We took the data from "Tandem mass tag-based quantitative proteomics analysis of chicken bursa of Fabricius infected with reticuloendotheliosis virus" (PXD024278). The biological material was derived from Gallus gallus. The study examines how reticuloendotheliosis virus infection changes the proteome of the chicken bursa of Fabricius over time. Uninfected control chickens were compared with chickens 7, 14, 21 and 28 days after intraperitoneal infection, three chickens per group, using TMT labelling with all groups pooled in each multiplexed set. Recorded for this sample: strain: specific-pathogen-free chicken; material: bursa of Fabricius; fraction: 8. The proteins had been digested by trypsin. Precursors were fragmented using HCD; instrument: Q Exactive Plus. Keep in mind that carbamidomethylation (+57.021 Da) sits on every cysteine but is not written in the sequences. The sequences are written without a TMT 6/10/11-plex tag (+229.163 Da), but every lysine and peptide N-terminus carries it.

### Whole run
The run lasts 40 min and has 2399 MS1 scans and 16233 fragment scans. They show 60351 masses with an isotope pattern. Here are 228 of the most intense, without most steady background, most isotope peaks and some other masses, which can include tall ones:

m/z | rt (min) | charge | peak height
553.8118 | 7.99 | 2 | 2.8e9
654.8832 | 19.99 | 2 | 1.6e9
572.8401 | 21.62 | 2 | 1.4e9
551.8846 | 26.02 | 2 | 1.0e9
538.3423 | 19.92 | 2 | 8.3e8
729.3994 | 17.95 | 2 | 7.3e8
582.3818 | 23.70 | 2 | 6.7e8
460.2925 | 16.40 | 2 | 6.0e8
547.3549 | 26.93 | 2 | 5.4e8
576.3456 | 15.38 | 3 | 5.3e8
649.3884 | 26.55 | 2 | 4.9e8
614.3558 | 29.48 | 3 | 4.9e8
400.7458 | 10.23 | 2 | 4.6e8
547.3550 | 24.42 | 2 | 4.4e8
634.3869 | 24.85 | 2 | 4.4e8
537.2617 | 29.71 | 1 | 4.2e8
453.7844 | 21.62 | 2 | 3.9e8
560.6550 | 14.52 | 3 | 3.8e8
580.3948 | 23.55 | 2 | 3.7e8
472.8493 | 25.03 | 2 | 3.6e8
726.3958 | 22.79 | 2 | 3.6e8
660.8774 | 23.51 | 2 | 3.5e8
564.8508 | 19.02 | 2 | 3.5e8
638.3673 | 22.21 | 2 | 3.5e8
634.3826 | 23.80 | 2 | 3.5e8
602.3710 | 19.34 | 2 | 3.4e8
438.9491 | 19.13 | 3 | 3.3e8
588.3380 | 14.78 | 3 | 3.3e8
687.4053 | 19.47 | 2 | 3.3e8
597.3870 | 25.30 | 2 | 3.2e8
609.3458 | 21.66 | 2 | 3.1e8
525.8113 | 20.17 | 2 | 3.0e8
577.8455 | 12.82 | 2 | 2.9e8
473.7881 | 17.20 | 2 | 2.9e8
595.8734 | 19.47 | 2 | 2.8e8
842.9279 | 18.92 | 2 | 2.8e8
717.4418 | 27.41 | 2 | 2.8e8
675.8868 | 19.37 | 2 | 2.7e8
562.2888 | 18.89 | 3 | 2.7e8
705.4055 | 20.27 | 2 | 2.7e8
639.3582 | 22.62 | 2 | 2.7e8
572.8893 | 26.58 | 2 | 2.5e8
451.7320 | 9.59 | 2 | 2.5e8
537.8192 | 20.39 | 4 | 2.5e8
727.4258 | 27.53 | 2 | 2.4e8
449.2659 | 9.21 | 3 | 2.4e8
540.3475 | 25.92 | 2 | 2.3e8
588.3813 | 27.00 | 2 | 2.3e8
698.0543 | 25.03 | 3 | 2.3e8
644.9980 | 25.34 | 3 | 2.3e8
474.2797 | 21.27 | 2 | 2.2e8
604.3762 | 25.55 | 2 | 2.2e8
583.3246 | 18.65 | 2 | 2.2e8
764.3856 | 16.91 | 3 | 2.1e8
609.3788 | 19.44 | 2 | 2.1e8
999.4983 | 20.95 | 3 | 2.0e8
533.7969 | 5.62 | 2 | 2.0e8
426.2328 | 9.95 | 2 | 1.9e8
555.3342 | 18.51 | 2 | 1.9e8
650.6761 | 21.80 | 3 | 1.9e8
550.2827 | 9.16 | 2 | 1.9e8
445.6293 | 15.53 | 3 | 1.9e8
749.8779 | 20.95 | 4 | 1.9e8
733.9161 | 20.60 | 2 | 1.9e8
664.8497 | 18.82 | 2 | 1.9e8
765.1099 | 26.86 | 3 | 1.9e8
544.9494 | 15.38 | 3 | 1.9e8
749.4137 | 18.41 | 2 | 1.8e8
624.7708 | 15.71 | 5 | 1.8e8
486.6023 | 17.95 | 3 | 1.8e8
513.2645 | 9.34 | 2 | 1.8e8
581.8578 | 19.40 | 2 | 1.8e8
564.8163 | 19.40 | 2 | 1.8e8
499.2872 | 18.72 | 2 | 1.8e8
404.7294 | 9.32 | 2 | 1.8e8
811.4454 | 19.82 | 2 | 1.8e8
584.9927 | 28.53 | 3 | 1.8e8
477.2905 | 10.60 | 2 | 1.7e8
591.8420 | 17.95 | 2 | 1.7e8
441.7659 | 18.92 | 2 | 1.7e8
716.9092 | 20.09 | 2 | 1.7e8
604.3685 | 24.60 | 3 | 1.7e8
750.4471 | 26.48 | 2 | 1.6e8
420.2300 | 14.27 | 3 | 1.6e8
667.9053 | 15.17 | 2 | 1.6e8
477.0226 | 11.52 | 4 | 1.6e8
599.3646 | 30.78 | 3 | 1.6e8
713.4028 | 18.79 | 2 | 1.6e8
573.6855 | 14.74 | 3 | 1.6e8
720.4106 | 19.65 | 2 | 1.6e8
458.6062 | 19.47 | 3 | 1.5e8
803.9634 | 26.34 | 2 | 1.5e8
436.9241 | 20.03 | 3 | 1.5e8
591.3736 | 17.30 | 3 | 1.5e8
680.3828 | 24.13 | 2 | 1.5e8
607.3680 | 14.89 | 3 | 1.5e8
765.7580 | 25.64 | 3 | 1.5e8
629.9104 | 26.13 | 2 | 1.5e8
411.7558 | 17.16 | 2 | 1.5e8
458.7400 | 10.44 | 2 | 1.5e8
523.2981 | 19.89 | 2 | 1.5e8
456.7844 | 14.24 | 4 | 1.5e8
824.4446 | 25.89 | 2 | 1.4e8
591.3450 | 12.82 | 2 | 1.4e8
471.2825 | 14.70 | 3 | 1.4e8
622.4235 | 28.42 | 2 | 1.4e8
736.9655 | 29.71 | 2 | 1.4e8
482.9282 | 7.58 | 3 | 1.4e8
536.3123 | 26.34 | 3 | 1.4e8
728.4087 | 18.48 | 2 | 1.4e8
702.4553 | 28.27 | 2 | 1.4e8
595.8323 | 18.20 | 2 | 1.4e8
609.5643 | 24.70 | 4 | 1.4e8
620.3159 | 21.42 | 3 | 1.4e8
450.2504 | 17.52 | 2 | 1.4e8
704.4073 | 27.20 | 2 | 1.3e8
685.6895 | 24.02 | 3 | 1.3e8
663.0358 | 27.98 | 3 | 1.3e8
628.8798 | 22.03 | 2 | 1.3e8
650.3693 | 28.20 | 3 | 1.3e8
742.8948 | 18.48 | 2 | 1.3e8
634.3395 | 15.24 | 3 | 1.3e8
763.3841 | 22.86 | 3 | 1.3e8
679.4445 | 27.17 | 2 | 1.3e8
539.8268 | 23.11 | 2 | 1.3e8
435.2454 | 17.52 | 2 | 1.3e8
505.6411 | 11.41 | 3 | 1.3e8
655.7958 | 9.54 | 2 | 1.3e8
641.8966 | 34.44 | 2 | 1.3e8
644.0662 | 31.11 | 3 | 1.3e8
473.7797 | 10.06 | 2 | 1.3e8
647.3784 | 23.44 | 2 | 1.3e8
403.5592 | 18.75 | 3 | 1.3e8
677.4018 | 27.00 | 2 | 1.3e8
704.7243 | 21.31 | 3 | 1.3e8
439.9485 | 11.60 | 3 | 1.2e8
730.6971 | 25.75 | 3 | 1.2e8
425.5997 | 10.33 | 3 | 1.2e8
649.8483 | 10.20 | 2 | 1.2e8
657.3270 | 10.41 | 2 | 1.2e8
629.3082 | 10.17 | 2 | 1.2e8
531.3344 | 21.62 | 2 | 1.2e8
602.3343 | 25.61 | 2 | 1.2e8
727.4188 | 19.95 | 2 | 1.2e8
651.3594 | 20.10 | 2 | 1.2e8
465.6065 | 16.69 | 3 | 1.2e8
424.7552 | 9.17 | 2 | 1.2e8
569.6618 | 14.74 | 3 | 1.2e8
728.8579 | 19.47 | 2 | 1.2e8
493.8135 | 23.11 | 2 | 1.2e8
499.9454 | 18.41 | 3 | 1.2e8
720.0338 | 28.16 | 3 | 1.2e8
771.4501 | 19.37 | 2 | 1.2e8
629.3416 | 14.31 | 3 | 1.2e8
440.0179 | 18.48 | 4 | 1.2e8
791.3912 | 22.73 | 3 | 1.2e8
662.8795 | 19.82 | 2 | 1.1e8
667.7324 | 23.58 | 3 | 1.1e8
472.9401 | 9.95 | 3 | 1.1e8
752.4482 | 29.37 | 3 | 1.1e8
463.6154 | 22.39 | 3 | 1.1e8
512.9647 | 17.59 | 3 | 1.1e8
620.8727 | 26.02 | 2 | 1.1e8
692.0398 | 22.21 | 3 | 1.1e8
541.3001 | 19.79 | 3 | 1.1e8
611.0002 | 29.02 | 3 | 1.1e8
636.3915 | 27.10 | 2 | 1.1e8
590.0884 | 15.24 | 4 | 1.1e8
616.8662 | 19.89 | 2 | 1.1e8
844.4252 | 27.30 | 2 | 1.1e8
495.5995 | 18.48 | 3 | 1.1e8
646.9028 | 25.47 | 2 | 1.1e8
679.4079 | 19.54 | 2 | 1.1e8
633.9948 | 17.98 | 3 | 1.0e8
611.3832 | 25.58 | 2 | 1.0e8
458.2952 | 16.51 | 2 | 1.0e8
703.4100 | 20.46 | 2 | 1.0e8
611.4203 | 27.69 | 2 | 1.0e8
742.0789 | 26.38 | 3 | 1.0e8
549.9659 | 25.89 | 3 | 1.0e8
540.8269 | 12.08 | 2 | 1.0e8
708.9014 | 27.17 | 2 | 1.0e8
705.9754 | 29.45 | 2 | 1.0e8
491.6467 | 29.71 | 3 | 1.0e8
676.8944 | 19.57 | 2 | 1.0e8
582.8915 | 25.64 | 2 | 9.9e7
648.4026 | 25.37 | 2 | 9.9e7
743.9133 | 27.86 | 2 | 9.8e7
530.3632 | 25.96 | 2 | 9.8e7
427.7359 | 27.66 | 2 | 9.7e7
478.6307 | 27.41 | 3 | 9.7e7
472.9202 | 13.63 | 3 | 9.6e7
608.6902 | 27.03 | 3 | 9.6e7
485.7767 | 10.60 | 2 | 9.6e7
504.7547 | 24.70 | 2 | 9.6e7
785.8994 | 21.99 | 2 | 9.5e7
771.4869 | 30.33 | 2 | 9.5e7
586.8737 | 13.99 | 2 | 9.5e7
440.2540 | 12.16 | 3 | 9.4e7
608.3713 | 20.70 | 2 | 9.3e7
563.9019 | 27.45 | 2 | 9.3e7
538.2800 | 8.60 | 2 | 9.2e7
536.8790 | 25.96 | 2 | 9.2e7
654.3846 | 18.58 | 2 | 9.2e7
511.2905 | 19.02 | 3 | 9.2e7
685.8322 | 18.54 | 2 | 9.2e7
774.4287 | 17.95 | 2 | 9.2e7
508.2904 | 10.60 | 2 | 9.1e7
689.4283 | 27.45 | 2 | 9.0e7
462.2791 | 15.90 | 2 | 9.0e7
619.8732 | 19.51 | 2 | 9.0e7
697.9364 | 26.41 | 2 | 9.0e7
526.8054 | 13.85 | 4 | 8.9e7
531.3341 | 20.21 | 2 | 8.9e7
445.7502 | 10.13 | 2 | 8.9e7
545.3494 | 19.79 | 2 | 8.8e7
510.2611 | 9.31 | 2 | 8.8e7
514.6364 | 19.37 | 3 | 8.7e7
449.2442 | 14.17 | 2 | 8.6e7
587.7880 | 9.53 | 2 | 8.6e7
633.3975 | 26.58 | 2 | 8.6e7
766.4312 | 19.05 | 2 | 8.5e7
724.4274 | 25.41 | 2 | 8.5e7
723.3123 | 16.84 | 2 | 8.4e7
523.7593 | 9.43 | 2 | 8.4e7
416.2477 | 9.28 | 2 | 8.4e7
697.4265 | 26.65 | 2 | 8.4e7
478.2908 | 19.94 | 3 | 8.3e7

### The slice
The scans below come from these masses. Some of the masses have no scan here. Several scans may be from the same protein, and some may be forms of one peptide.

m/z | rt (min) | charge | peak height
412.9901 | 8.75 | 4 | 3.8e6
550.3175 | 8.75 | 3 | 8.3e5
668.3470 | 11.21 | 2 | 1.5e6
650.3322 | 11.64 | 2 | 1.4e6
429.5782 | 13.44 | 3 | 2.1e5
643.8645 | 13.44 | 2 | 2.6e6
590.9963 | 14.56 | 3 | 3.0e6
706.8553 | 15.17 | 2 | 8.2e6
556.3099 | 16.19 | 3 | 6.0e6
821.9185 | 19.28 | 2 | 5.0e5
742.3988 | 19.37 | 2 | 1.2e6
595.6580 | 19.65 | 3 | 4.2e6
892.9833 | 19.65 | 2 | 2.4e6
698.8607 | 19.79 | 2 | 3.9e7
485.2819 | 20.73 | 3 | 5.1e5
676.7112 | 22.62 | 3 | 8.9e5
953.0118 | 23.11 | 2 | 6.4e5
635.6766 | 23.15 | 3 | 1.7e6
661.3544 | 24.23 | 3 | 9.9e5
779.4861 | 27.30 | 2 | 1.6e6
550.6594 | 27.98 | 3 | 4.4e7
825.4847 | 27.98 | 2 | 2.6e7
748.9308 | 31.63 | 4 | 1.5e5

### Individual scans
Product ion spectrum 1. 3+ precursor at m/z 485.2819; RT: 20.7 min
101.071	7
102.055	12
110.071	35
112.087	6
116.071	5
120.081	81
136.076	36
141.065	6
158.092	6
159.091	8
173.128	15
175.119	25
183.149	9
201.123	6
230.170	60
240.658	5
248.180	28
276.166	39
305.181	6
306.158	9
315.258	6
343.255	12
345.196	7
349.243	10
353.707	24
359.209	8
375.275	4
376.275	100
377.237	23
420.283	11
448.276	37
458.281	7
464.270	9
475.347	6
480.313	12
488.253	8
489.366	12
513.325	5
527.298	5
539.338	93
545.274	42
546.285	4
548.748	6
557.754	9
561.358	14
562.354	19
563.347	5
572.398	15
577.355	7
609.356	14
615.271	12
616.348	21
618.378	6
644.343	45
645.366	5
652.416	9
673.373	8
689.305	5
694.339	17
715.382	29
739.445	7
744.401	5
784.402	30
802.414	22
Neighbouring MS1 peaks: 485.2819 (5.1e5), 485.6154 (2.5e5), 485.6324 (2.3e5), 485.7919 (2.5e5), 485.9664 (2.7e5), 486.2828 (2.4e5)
Suggested sequence: EEGVASLYK, probability 0.99
Protein: Mitochondrial carnitine/acylcarnitine carrier protein (SLC25A20, A0A8V0ZFV5)
Fragment ions: 102.055 (Imm-E) | 136.076 (Imm-Y) | 230.170 (whole tag) | 359.209 (b1) | 376.275 (y1) | 488.253 (b2) | 539.338 (y2) | 545.274 (b3) | 616.348 (a4) | 644.343 (b4) | 652.416 (y3) | 715.382 (b5) | 739.445 (y4) | 784.402 (b6-18) | 802.414 (b6)

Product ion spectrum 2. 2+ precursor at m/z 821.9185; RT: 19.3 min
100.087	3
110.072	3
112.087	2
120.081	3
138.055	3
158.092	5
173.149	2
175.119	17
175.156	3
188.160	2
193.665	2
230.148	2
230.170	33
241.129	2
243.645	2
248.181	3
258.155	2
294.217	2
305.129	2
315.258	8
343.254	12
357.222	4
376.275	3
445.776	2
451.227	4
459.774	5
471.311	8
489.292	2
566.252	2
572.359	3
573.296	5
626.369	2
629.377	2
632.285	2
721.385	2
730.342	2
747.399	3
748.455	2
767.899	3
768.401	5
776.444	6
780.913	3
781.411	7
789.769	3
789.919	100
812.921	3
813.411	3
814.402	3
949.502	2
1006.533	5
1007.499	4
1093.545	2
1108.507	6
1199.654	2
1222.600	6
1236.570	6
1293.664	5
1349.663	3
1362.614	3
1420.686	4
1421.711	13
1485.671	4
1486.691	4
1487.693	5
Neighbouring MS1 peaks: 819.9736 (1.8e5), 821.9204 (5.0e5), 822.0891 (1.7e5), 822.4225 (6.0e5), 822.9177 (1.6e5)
Suggested sequence: LQTGFTESEVM[Oxidation]R, probability 0.99
Protein: non-specific serine/threonine protein kinase (BMP2K, E1C764)
Fragment ions: 112.087 (Imm-R-17) | 120.081 (Imm-F) | 158.092 (y1-17) | 175.119 (y1) | 230.170 (whole tag) | 258.155 (y2-64) | 305.129 (y2-17) | 315.258 (a1) | 343.254 (b1) | 357.222 (y3-64) | 471.311 (b2) | 572.359 (b3) | 573.296 (y5-64) | 629.377 (b4) | 748.455 (a5) | 776.444 (b5) | 789.919 (p-64^2) | 812.921 (p-18^2) | 813.411 (p-17^2) | 1006.533 (b7) | 1222.600 (b9)

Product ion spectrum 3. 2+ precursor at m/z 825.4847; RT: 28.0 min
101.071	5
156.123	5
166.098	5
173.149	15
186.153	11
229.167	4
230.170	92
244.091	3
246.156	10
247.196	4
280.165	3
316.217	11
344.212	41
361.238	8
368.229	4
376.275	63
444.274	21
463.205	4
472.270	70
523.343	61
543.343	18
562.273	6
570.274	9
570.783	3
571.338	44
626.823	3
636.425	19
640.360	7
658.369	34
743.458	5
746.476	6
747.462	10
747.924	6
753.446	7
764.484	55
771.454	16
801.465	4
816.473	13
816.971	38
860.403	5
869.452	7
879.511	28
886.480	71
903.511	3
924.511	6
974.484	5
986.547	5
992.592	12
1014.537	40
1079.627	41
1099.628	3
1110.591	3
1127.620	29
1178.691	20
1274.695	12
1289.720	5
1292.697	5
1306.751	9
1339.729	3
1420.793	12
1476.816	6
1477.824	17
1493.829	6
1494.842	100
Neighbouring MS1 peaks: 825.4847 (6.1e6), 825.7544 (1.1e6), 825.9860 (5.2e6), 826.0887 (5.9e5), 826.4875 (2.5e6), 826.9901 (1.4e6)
Suggested sequence: NQVSIDQIFK, probability 0.99
Protein: Protein MRP-126 (P28318)
Fragment ions: 101.071 (Imm-Q) | 230.170 (whole tag) | 244.091 (int(DQ)) | 316.217 (a1) | 344.212 (b1) | 376.275 (y1) | 444.274 (a2) | 472.270 (b2) | 523.343 (y2) | 543.343 (a3) | 571.338 (b3) | 636.425 (y3) | 640.360 (b4-18) | 658.369 (b4) | 743.458 (a5) | 746.476 (y4-18) | 747.462 (y4-17) | 753.446 (b5-18) | 764.484 (y4) | 771.454 (b5) | 816.473 (p-18^2) | 816.971 (p-17^2) | 869.452 (b6-17) | 879.511 (y5) | 886.480 (b6) | 986.547 (a7) | 992.592 (y6) | 1014.537 (b7) | 1079.627 (y7) | 1099.628 (a8) | 1110.591 (b8-17) | 1127.620 (b8) | 1178.691 (y8) | 1274.695 (b9) | 1289.720 (y9-17) | 1306.751 (y9)

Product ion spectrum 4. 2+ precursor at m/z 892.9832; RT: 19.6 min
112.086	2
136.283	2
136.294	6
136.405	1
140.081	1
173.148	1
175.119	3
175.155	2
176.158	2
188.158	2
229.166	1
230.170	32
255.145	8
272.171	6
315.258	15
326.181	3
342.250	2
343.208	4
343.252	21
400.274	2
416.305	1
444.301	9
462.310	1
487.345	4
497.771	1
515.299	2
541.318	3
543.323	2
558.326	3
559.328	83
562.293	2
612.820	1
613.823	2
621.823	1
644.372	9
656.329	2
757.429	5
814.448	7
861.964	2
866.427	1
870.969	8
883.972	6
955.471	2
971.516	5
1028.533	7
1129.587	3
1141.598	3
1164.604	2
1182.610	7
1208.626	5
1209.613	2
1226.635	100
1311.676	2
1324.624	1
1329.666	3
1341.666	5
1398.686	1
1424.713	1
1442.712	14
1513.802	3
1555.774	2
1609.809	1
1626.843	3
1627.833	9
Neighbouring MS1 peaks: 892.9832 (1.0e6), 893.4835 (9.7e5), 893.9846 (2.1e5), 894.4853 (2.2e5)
Suggested sequence: ITDPTGPTETSIAPR, probability 0.99
Protein: non-specific serine/threonine protein kinase (BMP2K, E1C764)
Fragment ions: 112.086 (Imm-R-17) | 175.119 (y1) | 230.170 (whole tag) | 255.145 (y2-17) | 272.171 (y2) | 315.258 (a1) | 326.181 (y3-17) | 343.208 (y3) | 343.252 (b1) | 416.305 (a2) | 444.301 (b2) | 541.318 (b3-18) | 543.323 (y5) | 559.328 (b3) | 613.823 (y12^2) | 644.372 (y6) | 757.429 (b5) | 814.448 (b6) | 883.972 (p-18^2) | 971.516 (y9) | 1028.533 (y10) | 1129.587 (y11) | 1141.598 (b9) | 1208.626 (y12-18) | 1209.613 (y12-17) | 1226.635 (y12) | 1324.624 (y13-17) | 1329.666 (b11) | 1341.666 (y13) | 1424.713 (y14-18) | 1442.712 (y14) | 1513.802 (b13)

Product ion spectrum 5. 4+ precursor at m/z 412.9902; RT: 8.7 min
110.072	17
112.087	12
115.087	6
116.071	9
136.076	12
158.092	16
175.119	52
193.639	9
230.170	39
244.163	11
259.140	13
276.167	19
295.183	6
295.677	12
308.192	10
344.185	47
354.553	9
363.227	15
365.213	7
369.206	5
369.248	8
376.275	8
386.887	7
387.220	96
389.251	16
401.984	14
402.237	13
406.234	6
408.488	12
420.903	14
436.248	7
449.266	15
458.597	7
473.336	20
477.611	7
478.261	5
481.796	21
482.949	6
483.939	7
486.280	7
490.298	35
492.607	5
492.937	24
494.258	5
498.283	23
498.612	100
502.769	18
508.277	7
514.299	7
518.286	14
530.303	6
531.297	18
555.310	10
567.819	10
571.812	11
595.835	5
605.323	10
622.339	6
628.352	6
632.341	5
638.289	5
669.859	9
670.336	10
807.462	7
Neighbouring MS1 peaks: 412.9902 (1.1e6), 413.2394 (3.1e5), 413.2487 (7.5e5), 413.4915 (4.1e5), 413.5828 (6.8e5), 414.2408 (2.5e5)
Suggested sequence: REGDKDTLTR, probability 0.99
Protein: Protein MRP-126 (P28318)
Fragment ions: 112.087 (Imm-R-17) | 158.092 (y1-17) | 175.119 (y1) | 193.639 (b1^2) | 230.170 (whole tag) | 259.140 (y2-17) | 276.167 (y2) | 344.185 (b4^2) | 387.220 (b6^3) | 389.251 (y3) | 408.488 (p-18^4) | 420.903 (b7^3) | 458.597 (b8^3) | 481.796 (y6^2) | 490.298 (y4) | 498.283 (b2-17) | 514.299 (b5-17^2) | 530.303 (y7-18^2) | 555.310 (b3-17) | 567.819 (y8^2) | 571.812 (b6-17^2) | 605.323 (y5) | 622.339 (b7-17^2) | 632.341 (y9^2) | 670.336 (b4-17)

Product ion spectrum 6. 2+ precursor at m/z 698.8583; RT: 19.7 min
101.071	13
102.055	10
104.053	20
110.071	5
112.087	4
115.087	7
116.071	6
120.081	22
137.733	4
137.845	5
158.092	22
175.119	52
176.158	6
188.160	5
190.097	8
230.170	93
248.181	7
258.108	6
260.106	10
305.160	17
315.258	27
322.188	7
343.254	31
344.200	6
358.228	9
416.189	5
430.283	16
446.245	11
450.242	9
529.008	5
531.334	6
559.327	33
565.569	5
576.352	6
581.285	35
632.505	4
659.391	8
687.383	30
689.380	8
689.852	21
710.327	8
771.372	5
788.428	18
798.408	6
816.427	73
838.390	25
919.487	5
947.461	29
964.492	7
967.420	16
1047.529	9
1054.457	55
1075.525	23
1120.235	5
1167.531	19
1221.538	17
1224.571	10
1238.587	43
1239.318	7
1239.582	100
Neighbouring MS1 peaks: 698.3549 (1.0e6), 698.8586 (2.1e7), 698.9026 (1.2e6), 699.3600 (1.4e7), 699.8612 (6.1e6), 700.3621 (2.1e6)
Suggested sequence: LSEQEMQFR, probability 0.99
Protein: MICOS complex subunit MIC60 (IMMT, A0A8V0Z4N2)
Fragment ions: 101.071 (Imm-Q) | 102.055 (Imm-E) | 104.053 (Imm-M) | 112.087 (Imm-R-17) | 120.081 (Imm-F) | 158.092 (y1-17) | 175.119 (y1) | 230.170 (whole tag) | 258.108 (int(EQ)) | 260.106 (int(MQ)) | 305.160 (y2-17) | 315.258 (a1) | 322.188 (y2) | 343.254 (b1) | 430.283 (b2) | 450.242 (y3) | 531.334 (a3) | 559.327 (b3) | 581.285 (y4) | 659.391 (a4) | 687.383 (b4) | 689.852 (p-18^2) | 710.327 (y5) | 788.428 (a5) | 798.408 (b5-18) | 816.427 (b5) | 838.390 (y6) | 947.461 (b6) | 967.420 (y7) | 1047.529 (a7) | 1054.457 (y8) | 1075.525 (b7)

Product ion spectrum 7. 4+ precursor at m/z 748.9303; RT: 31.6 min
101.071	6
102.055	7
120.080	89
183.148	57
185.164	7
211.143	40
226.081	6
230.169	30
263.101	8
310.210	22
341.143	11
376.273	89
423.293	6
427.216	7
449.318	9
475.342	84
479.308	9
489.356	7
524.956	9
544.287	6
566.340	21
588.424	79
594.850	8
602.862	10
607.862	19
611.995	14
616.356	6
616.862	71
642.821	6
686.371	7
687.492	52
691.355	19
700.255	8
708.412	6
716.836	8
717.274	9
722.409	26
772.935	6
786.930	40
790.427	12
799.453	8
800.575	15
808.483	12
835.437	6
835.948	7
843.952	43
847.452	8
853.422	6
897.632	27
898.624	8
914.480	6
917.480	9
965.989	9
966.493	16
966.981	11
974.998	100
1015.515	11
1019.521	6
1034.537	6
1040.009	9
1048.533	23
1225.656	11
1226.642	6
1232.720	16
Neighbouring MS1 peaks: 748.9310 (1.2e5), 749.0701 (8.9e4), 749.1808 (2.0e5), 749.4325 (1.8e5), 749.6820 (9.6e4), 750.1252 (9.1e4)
Suggested sequence: IKQESSTPNENFDFPIVIVK, probability 0.99
Protein: RING-type E3 ubiquitin transferase (TRIM24, A0A8V0YII6)
Fragment ions: 101.071 (Imm-Q) | 102.055 (Imm-E) | 120.080 (Imm-F) | 183.148 (int(PI-28)) | 211.143 (int(PI)) | 230.169 (whole tag) | 263.101 (int(FD)) | 310.210 (int(PIV)) | 341.143 (int(PNE)) | 376.273 (y1) | 423.293 (int(PIVI)) | 449.318 (y6^2) | 475.342 (y2) | 479.308 (b4^2) | 566.340 (b6^2) | 588.424 (y3) | 607.862 (b7-18^2) | 616.862 (b7^2) | 687.492 (y4) | 722.409 (b9^2) | 786.930 (b10^2) | 800.575 (y5) | 835.437 (b11-17^2) | 843.952 (b11^2) | 897.632 (y6) | 917.480 (b12^2) | 965.989 (b13-18^2) | 966.493 (b13-17^2) | 974.998 (b13^2) | 1048.533 (b14^2) | 1232.720 (b7)
Probably co-isolated: QADFVQTPITDIFGGHIR/3 at m/z 748.74, with 544.287 (b3) | 686.371 (y6) | 691.355 (b4) | 790.427 (b5) | 799.453 (y7) | 914.480 (y8) | 1225.656 (y11)

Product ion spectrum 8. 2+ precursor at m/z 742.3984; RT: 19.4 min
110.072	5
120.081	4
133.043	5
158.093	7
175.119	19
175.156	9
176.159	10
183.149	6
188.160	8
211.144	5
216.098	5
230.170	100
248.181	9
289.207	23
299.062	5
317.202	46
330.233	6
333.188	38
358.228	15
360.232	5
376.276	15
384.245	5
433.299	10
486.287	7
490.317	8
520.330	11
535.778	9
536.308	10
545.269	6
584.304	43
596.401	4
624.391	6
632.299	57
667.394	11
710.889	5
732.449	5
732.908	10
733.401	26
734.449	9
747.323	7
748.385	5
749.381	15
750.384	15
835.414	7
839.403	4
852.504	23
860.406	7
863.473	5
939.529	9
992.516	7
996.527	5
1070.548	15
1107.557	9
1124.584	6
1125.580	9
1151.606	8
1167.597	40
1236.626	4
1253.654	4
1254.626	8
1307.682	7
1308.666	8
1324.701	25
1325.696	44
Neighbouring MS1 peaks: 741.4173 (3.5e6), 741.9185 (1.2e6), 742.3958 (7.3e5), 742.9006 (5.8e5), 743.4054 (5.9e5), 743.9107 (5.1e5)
Suggested sequence: SPPLLDSPDASR, probability 0.99
Protein: Sorting nexin-17 (SNX17, A0A8V0Y440)
Fragment ions: 158.093 (y1-17) | 175.119 (y1) | 183.149 (int(PL-28)) | 211.144 (int(PL)) | 230.170 (whole tag) | 289.207 (a1) | 317.202 (b1) | 333.188 (y3) | 535.778 (y10^2) | 536.308 (int(PPLLD)) | 545.269 (y5) | 584.304 (y11^2) | 624.391 (b4) | 632.299 (y6) | 733.401 (p-18^2) | 747.323 (y7) | 852.504 (b6) | 860.406 (y8) | 939.529 (b7) | 1070.548 (y10) | 1151.606 (b9) | 1167.597 (y11)

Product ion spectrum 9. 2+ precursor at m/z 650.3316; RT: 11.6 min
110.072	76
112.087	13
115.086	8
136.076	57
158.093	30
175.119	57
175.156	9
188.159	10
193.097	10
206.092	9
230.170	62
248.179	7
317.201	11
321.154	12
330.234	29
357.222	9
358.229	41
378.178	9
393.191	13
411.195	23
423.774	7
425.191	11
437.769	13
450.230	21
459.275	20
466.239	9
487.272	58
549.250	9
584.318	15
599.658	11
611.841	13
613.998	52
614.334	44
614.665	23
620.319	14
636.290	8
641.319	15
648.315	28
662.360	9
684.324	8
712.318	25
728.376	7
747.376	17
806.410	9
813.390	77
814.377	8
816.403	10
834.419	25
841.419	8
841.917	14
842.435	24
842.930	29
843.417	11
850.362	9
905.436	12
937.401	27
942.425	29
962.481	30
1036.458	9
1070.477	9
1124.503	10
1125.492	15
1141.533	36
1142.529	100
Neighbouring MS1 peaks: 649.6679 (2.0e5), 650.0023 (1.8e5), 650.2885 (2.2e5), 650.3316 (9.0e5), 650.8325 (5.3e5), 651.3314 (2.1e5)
Suggested sequence: QEPYSAGYR, probability 0.99
Protein: ArfGAP with dual PH domains 1 (ADAP1, A0A8V0ZMS9)
Fragment ions: 112.087 (Imm-R-17) | 136.076 (Imm-Y) | 158.093 (y1-17) | 175.119 (y1) | 230.170 (whole tag) | 321.154 (y2-17) | 330.234 (a1) | 358.229 (b1) | 378.178 (y3-17) | 459.275 (a2) | 466.239 (y4) | 487.272 (b2) | 584.318 (b3) | 641.319 (p-18^2) | 747.376 (b4) | 813.390 (y7) | 816.403 (b5-18) | 834.419 (b5) | 942.425 (y8) | 962.481 (b7)

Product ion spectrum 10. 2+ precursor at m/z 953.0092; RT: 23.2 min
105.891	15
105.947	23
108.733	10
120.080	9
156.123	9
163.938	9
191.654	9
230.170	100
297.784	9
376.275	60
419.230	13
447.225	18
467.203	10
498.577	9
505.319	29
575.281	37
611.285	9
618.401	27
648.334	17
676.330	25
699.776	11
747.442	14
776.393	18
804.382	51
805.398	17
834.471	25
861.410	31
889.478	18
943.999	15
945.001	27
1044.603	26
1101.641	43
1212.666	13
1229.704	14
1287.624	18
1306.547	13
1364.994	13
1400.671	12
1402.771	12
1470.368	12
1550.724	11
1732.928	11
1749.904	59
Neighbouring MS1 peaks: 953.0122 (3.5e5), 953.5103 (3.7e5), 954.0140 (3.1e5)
Suggested sequence: GCQTQGPLSELEK, probability 0.99
Protein: Protein MRP-126 (P28318)
Fragment ions: 230.170 (whole tag) | 376.275 (y1) | 419.230 (a2) | 447.225 (b2) | 505.319 (y2) | 575.281 (b3) | 618.401 (y3) | 648.334 (a4) | 676.330 (b4) | 747.442 (y4) | 776.393 (a5) | 804.382 (b5) | 834.471 (y5) | 861.410 (b6) | 943.999 (p-18^2) | 1044.603 (y7) | 1101.641 (y8) | 1212.666 (y9-17) | 1229.704 (y9) | 1287.624 (b10)

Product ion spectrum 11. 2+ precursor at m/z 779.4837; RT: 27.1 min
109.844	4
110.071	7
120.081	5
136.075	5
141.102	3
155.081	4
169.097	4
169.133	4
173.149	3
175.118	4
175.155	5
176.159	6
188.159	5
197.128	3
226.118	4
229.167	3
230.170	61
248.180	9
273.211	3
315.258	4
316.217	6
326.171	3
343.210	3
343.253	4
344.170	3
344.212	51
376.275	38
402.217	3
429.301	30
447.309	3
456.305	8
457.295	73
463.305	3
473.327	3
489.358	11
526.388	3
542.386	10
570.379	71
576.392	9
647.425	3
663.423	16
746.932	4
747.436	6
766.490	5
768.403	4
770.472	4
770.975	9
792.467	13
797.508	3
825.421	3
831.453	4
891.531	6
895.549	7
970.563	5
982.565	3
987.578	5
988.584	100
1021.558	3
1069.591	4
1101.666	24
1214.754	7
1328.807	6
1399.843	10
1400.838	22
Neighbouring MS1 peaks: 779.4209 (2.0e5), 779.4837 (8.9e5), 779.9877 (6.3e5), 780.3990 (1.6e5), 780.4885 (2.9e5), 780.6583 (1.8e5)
Suggested sequence: NILPVESSLK, probability 0.99
Protein: Myocardin related transcription factor A (MKL1, A0A8V0YKB1)
Fragment ions: 169.133 (int(PV-28)) | 197.128 (int(PV)) | 230.170 (whole tag) | 316.217 (a1) | 326.171 (int(PVE)) | 344.212 (b1) | 376.275 (y1) | 429.301 (a2) | 457.295 (b2) | 489.358 (y2) | 542.386 (a3) | 570.379 (b3) | 576.392 (y3) | 663.423 (y4) | 770.472 (p-18^2) | 770.975 (p-17^2) | 792.467 (y5) | 891.531 (y6) | 895.549 (b6) | 970.563 (y7-18) | 982.565 (b7) | 988.584 (y7) | 1101.666 (y8) | 1214.754 (y9)

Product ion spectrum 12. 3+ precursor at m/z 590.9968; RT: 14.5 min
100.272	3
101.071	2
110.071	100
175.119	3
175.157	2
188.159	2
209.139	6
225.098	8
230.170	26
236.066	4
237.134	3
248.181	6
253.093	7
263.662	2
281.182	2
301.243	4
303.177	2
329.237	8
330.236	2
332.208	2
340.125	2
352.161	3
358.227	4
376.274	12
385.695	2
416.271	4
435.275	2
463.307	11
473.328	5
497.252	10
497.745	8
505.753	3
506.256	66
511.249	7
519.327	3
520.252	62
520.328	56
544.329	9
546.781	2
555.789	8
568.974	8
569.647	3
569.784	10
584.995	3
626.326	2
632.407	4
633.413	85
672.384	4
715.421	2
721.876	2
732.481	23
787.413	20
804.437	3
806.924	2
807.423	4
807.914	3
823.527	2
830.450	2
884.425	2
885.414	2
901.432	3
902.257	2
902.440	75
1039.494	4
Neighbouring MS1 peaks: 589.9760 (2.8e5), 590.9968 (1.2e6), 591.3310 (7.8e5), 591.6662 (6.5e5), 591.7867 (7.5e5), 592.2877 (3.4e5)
Suggested sequence: VSQQDDHVLGSK, probability 0.99
Protein: non-specific serine/threonine protein kinase (BMP2K, E1C764)
Fragment ions: 101.071 (Imm-Q) | 110.071 (Imm-H) | 209.139 (int(HV-28)) | 225.098 (int(DH-28)) | 230.170 (whole tag) | 237.134 (int(HV)) | 253.093 (int(DH)) | 301.243 (a1) | 329.237 (b1) | 352.161 (int(DHV)) | 358.227 (y5-17^2) | 376.274 (y1) | 416.271 (b2) | 435.275 (y6^2) | 463.307 (y2) | 511.249 (b7-18^2) | 520.252 (b7^2) | 520.328 (y3) | 544.329 (b3) | 569.784 (b8^2) | 584.995 (p-18^3) | 626.326 (b9^2) | 633.413 (y4) | 672.384 (b4) | 721.876 (y11^2) | 732.481 (y5) | 787.413 (b5) | 884.425 (b6-18) | 885.414 (b6-17) | 902.440 (b6) | 1039.494 (b7)

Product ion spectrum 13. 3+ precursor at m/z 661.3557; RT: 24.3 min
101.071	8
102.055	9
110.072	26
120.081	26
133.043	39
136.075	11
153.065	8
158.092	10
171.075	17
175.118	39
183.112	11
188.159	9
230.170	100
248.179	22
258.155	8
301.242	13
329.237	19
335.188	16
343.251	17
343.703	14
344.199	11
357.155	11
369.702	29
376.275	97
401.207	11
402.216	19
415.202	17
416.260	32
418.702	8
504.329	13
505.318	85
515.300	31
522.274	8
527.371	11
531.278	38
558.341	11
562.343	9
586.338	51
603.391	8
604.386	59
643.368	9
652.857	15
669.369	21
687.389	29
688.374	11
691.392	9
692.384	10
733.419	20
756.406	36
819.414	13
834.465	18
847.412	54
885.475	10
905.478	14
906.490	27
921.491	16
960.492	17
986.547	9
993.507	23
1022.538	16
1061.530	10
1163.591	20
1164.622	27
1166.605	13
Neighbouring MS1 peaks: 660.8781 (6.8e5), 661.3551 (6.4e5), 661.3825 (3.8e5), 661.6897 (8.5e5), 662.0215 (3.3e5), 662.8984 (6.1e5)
Suggested sequence: GDLATCLTSTEVEK, probability 0.99
Protein: Cell cycle progression protein 1 (CCPG1, Q5ZM60)
Fragment ions: 102.055 (Imm-E) | 133.043 (Imm-C(cam)) | 230.170 (whole tag) | 376.275 (y1) | 402.216 (b2) | 505.318 (y2) | 515.300 (b3) | 558.341 (a4) | 586.338 (b4) | 604.386 (y3) | 669.369 (b5-18) | 687.389 (b5) | 733.419 (y4) | 819.414 (a6) | 834.465 (y5) | 847.412 (b6) | 921.491 (y6) | 960.492 (b7) | 1022.538 (y7) | 1061.530 (b8)

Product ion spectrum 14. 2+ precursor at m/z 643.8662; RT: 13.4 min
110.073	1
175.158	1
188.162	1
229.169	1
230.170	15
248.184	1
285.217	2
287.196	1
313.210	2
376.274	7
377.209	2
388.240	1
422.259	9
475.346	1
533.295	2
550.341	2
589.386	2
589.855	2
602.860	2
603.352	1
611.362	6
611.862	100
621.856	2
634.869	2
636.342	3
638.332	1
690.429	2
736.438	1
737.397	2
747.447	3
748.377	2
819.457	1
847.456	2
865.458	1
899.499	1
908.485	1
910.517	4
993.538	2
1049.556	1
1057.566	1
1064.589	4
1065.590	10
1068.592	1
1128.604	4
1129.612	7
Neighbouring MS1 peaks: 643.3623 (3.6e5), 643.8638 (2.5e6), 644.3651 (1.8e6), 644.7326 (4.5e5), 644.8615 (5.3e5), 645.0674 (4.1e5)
Suggested sequence: M[Oxidation]YGTNVK, probability 0.90
Protein: long-chain-fatty-acid--CoA ligase (ACSL3, A0A8V1A6E8)
Fragment ions: 230.170 (whole tag) | 376.274 (y1) | 377.209 (b1) | 475.346 (y2) | 533.295 (b3-64) | 589.386 (y3) | 611.862 (p-64^2) | 634.869 (p-18^2) | 690.429 (y4) | 747.447 (y5) | 748.377 (b5-64) | 910.517 (y6)

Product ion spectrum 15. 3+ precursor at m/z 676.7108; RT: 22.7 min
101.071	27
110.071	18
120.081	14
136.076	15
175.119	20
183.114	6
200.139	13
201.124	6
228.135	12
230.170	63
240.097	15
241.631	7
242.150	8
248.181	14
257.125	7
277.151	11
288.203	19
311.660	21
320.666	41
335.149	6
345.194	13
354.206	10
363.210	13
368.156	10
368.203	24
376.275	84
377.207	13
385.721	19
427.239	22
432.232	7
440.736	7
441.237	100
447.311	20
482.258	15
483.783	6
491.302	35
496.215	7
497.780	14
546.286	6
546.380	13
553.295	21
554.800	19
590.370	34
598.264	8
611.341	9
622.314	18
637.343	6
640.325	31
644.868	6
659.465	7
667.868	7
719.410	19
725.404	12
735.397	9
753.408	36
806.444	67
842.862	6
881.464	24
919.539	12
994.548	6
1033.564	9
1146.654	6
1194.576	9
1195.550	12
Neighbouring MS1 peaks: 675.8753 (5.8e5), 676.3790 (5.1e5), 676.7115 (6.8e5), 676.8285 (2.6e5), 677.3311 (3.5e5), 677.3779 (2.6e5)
Suggested sequence: DHASIQINISEVDK via the M+1 peak, probability 0.99
Protein: Small ribosomal subunit protein eS21 (RPS21, A0A8V0ZC45)
Fragment ions: 101.071 (Imm-Q) | 110.071 (Imm-H) | 183.114 (int(SI-18)) | 200.139 (int(IN-28)) | 201.124 (int(SI)) | 228.135 (int(IN)) | 230.170 (whole tag) | 241.631 (b2^2) | 242.150 (int(IQ)) | 277.151 (b3^2) | 311.660 (b4-18^2) | 320.666 (b4^2) | 345.194 (b1) | 368.203 (b5-18^2) | 376.275 (y1) | 377.207 (b5^2) | 432.232 (b6-18^2) | 441.237 (b6^2) | 482.258 (b2) | 491.302 (y2) | 497.780 (b7^2) | 546.286 (b8-17^2) | 553.295 (b3) | 554.800 (b8^2) | 590.370 (y3) | 611.341 (b9^2) | 622.314 (b4-18) | 640.325 (b4) | 719.410 (y4) | 735.397 (b5-18) | 753.408 (b5) | 806.444 (y5) | 881.464 (b6) | 919.539 (y6) | 994.548 (b7) | 1033.564 (y7) | 1146.654 (y8)

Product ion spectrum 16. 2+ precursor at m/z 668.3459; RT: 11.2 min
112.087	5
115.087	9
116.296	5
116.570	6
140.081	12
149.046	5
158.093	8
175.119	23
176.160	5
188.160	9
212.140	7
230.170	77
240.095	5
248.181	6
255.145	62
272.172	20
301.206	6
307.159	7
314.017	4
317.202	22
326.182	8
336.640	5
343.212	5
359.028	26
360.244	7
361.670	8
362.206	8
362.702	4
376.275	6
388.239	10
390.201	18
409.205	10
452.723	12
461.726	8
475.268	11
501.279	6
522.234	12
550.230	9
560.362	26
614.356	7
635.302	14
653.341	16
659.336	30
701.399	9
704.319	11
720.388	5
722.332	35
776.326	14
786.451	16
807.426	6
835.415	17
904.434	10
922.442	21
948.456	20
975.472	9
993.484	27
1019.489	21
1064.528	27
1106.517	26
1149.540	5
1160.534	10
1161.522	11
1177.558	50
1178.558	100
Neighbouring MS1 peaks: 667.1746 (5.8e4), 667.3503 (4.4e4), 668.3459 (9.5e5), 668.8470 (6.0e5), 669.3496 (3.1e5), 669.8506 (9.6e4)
Suggested sequence: SASCSISAAPR, probability 0.99
Protein: Myocardin related transcription factor A (MKL1, A0A8V0YKB1)
Fragment ions: 112.087 (Imm-R-17) | 158.093 (y1-17) | 175.119 (y1) | 230.170 (whole tag) | 255.145 (y2-17) | 272.172 (y2) | 317.202 (b1) | 326.182 (y3-17) | 343.212 (y3) | 360.244 (a2) | 388.239 (b2) | 475.268 (b3) | 501.279 (y5) | 614.356 (y6) | 635.302 (b4) | 659.336 (p-18^2) | 701.399 (y7) | 704.319 (b5-18) | 722.332 (b5) | 807.426 (a6) | 835.415 (b6) | 904.434 (b7-18) | 922.442 (b7) | 948.456 (y9) | 975.472 (b8-18) | 993.484 (b8) | 1019.489 (y10) | 1064.528 (b9)

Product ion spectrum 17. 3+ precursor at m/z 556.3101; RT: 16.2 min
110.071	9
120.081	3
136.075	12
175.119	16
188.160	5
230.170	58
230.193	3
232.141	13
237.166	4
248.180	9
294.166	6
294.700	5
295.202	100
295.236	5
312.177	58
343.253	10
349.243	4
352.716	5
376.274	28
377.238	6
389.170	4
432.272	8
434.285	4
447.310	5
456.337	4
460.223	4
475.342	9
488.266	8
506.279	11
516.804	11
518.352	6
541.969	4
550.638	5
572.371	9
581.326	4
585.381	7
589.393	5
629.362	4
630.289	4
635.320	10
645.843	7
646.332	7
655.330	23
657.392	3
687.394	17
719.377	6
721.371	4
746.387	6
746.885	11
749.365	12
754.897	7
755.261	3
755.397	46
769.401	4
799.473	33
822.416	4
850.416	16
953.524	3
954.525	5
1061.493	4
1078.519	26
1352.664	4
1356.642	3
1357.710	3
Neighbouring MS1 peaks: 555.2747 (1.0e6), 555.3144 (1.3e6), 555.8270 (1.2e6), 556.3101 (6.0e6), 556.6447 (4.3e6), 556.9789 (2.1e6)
Suggested sequence: FEENTLDGRK, probability 0.99
Protein: Fatty acid binding protein 5 (FABP5, A0A1D5PPQ2)
Fragment ions: 120.081 (Imm-F) | 230.170 (whole tag) | 295.202 (y3^2) | 349.243 (a1) | 352.716 (y4^2) | 376.274 (y1) | 377.238 (b1) | 488.266 (b2-18) | 506.279 (b2) | 516.804 (y7^2) | 550.638 (p-17^3) | 572.371 (y3-17) | 581.326 (y8^2) | 589.393 (y3) | 635.320 (b3) | 645.843 (y9^2) | 646.332 (b9^2) | 687.394 (y4-17) | 721.371 (a4) | 749.365 (b4) | 822.416 (a5) | 850.416 (b5) | 1061.493 (b7-17) | 1078.519 (b7)

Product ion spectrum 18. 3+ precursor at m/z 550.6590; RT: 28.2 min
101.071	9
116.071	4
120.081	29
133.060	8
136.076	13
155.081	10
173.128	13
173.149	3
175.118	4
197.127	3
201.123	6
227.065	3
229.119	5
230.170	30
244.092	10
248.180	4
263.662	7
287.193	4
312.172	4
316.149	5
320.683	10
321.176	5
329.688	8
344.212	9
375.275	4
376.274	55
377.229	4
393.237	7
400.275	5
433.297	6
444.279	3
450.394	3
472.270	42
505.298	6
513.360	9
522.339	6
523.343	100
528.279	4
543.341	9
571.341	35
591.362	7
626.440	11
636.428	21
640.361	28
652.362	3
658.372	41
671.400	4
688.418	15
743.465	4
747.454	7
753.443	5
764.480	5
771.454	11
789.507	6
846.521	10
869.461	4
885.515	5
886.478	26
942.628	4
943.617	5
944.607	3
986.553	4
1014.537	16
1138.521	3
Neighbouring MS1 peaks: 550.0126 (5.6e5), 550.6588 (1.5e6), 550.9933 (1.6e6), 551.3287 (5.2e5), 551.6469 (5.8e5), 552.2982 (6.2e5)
Same neutral mass as scan 3, in a different charge state and at about the same time. Shared peaks include that scan's b4, b5, b6, b7, y1, y2, y3 and y4.
Suggested sequence: NQVSIDQIFK, probability 0.99
Protein: Protein MRP-126 (P28318)
Fragment ions: 101.071 (Imm-Q) | 120.081 (Imm-F) | 173.128 (int(SI-28)) | 201.123 (int(SI)) | 229.119 (int(ID)) | 230.170 (whole tag) | 244.092 (int(DQ)) | 316.149 (int(SID)) | 344.212 (b1) | 376.274 (y1) | 444.279 (a2) | 472.270 (b2) | 523.343 (y2) | 543.341 (a3) | 571.341 (b3) | 636.428 (y3) | 640.361 (b4-18) | 658.372 (b4) | 747.454 (y4-17) | 753.443 (b5-18) | 764.480 (y4) | 771.454 (b5) | 869.461 (b6-17) | 886.478 (b6) | 1014.537 (b7)

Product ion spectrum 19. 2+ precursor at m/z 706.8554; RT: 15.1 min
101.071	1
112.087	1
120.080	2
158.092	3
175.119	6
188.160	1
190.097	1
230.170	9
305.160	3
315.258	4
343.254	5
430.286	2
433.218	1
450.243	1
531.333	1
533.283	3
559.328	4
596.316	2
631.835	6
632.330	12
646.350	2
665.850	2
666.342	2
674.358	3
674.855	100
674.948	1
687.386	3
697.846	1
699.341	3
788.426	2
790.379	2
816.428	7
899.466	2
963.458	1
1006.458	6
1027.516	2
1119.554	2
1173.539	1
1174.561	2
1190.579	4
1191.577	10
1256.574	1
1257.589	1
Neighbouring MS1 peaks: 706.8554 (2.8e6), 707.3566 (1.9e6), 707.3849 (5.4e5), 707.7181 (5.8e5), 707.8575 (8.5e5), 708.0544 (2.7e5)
Compared with scan 6, the neutral mass is about 15.99 Da heavier. The peaks in common include scan 6's b1, b2, b3, b4, b5, y1 and y3. Shifted by that mass: that scan's b6 to 963.458.
Suggested sequence: LSEQEM[Oxidation]QFR, probability 0.99
Protein: MICOS complex subunit MIC60 (IMMT, A0A8V0Z4N2)
Fragment ions: 101.071 (Imm-Q) | 112.087 (Imm-R-17) | 120.080 (Imm-F) | 158.092 (y1-17) | 175.119 (y1) | 230.170 (whole tag) | 305.160 (y2-17) | 315.258 (a1) | 343.254 (b1) | 430.286 (b2) | 433.218 (y3-17) | 450.243 (y3) | 531.333 (a3) | 533.283 (y4-64) | 559.328 (b3) | 674.855 (p-64^2) | 687.386 (b4) | 697.846 (p-18^2) | 790.379 (y6-64) | 816.428 (b5) | 899.466 (b6-64) | 963.458 (b6) | 1006.458 (y8-64)

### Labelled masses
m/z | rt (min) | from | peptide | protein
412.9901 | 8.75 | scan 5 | REGDKDTLTR | Protein MRP-126 (P28318)
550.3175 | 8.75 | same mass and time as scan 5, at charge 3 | REGDKDTLTR | Protein MRP-126 (P28318)
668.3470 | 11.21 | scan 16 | SASCSISAAPR | MKL1
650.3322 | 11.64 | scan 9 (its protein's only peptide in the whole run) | QEPYSAGYR | ADAP1 (rests on one peptide)
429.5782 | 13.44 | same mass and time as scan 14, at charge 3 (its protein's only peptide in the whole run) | M[Oxidation]YGTNVK | ACSL3 (rests on one peptide)
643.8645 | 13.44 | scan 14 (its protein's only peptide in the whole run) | M[Oxidation]YGTNVK | ACSL3 (rests on one peptide)
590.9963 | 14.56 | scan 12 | VSQQDDHVLGSK | BMP2K
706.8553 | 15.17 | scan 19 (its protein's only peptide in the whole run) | LSEQEM[Oxidation]QFR | IMMT (rests on one peptide)
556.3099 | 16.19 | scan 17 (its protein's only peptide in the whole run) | FEENTLDGRK | FABP5 (rests on one peptide)
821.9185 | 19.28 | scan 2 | LQTGFTESEVM[Oxidation]R | BMP2K
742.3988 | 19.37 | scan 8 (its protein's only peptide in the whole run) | SPPLLDSPDASR | SNX17 (rests on one peptide)
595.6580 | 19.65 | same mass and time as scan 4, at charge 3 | ITDPTGPTETSIAPR | BMP2K
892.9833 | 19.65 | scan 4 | ITDPTGPTETSIAPR | BMP2K
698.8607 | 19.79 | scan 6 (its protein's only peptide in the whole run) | LSEQEMQFR | IMMT (rests on one peptide)
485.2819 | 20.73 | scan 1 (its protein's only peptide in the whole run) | EEGVASLYK | SLC25A20 (rests on one peptide)
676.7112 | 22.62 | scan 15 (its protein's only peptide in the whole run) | DHASIQINISEVDK via the M+1 peak | RPS21 (rests on one peptide)
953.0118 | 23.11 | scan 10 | GCQTQGPLSELEK | Protein MRP-126 (P28318)
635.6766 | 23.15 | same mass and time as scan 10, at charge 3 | GCQTQGPLSELEK | Protein MRP-126 (P28318)
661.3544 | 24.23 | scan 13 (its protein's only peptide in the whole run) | GDLATCLTSTEVEK | CCPG1 (rests on one peptide)
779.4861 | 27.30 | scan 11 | NILPVESSLK | MKL1
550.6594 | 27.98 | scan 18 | NQVSIDQIFK | Protein MRP-126 (P28318)
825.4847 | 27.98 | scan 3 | NQVSIDQIFK | Protein MRP-126 (P28318)
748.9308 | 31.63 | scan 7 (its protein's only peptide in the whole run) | IKQESSTPNENFDFPIVIVK | TRIM24 (rests on one peptide)

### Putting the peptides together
- Scans 2, 4 and 12: 3 peptides of non-specific serine/threonine protein kinase (BMP2K, E1C764). These scans cover residues 138-149, 349-363 and 869-880 of its 1121 residues.
- Scans 3, 5, 10 and 18: 3 peptides of Protein MRP-126 (P28318). These scans cover residues 4-16, 31-40 and 60-69 of its 119 residues.
- Scans 11 and 16: 2 peptides of Myocardin related transcription factor A (MKL1, A0A8V0YKB1). These scans cover residues 248-257 and 670-680 of its 1182 residues.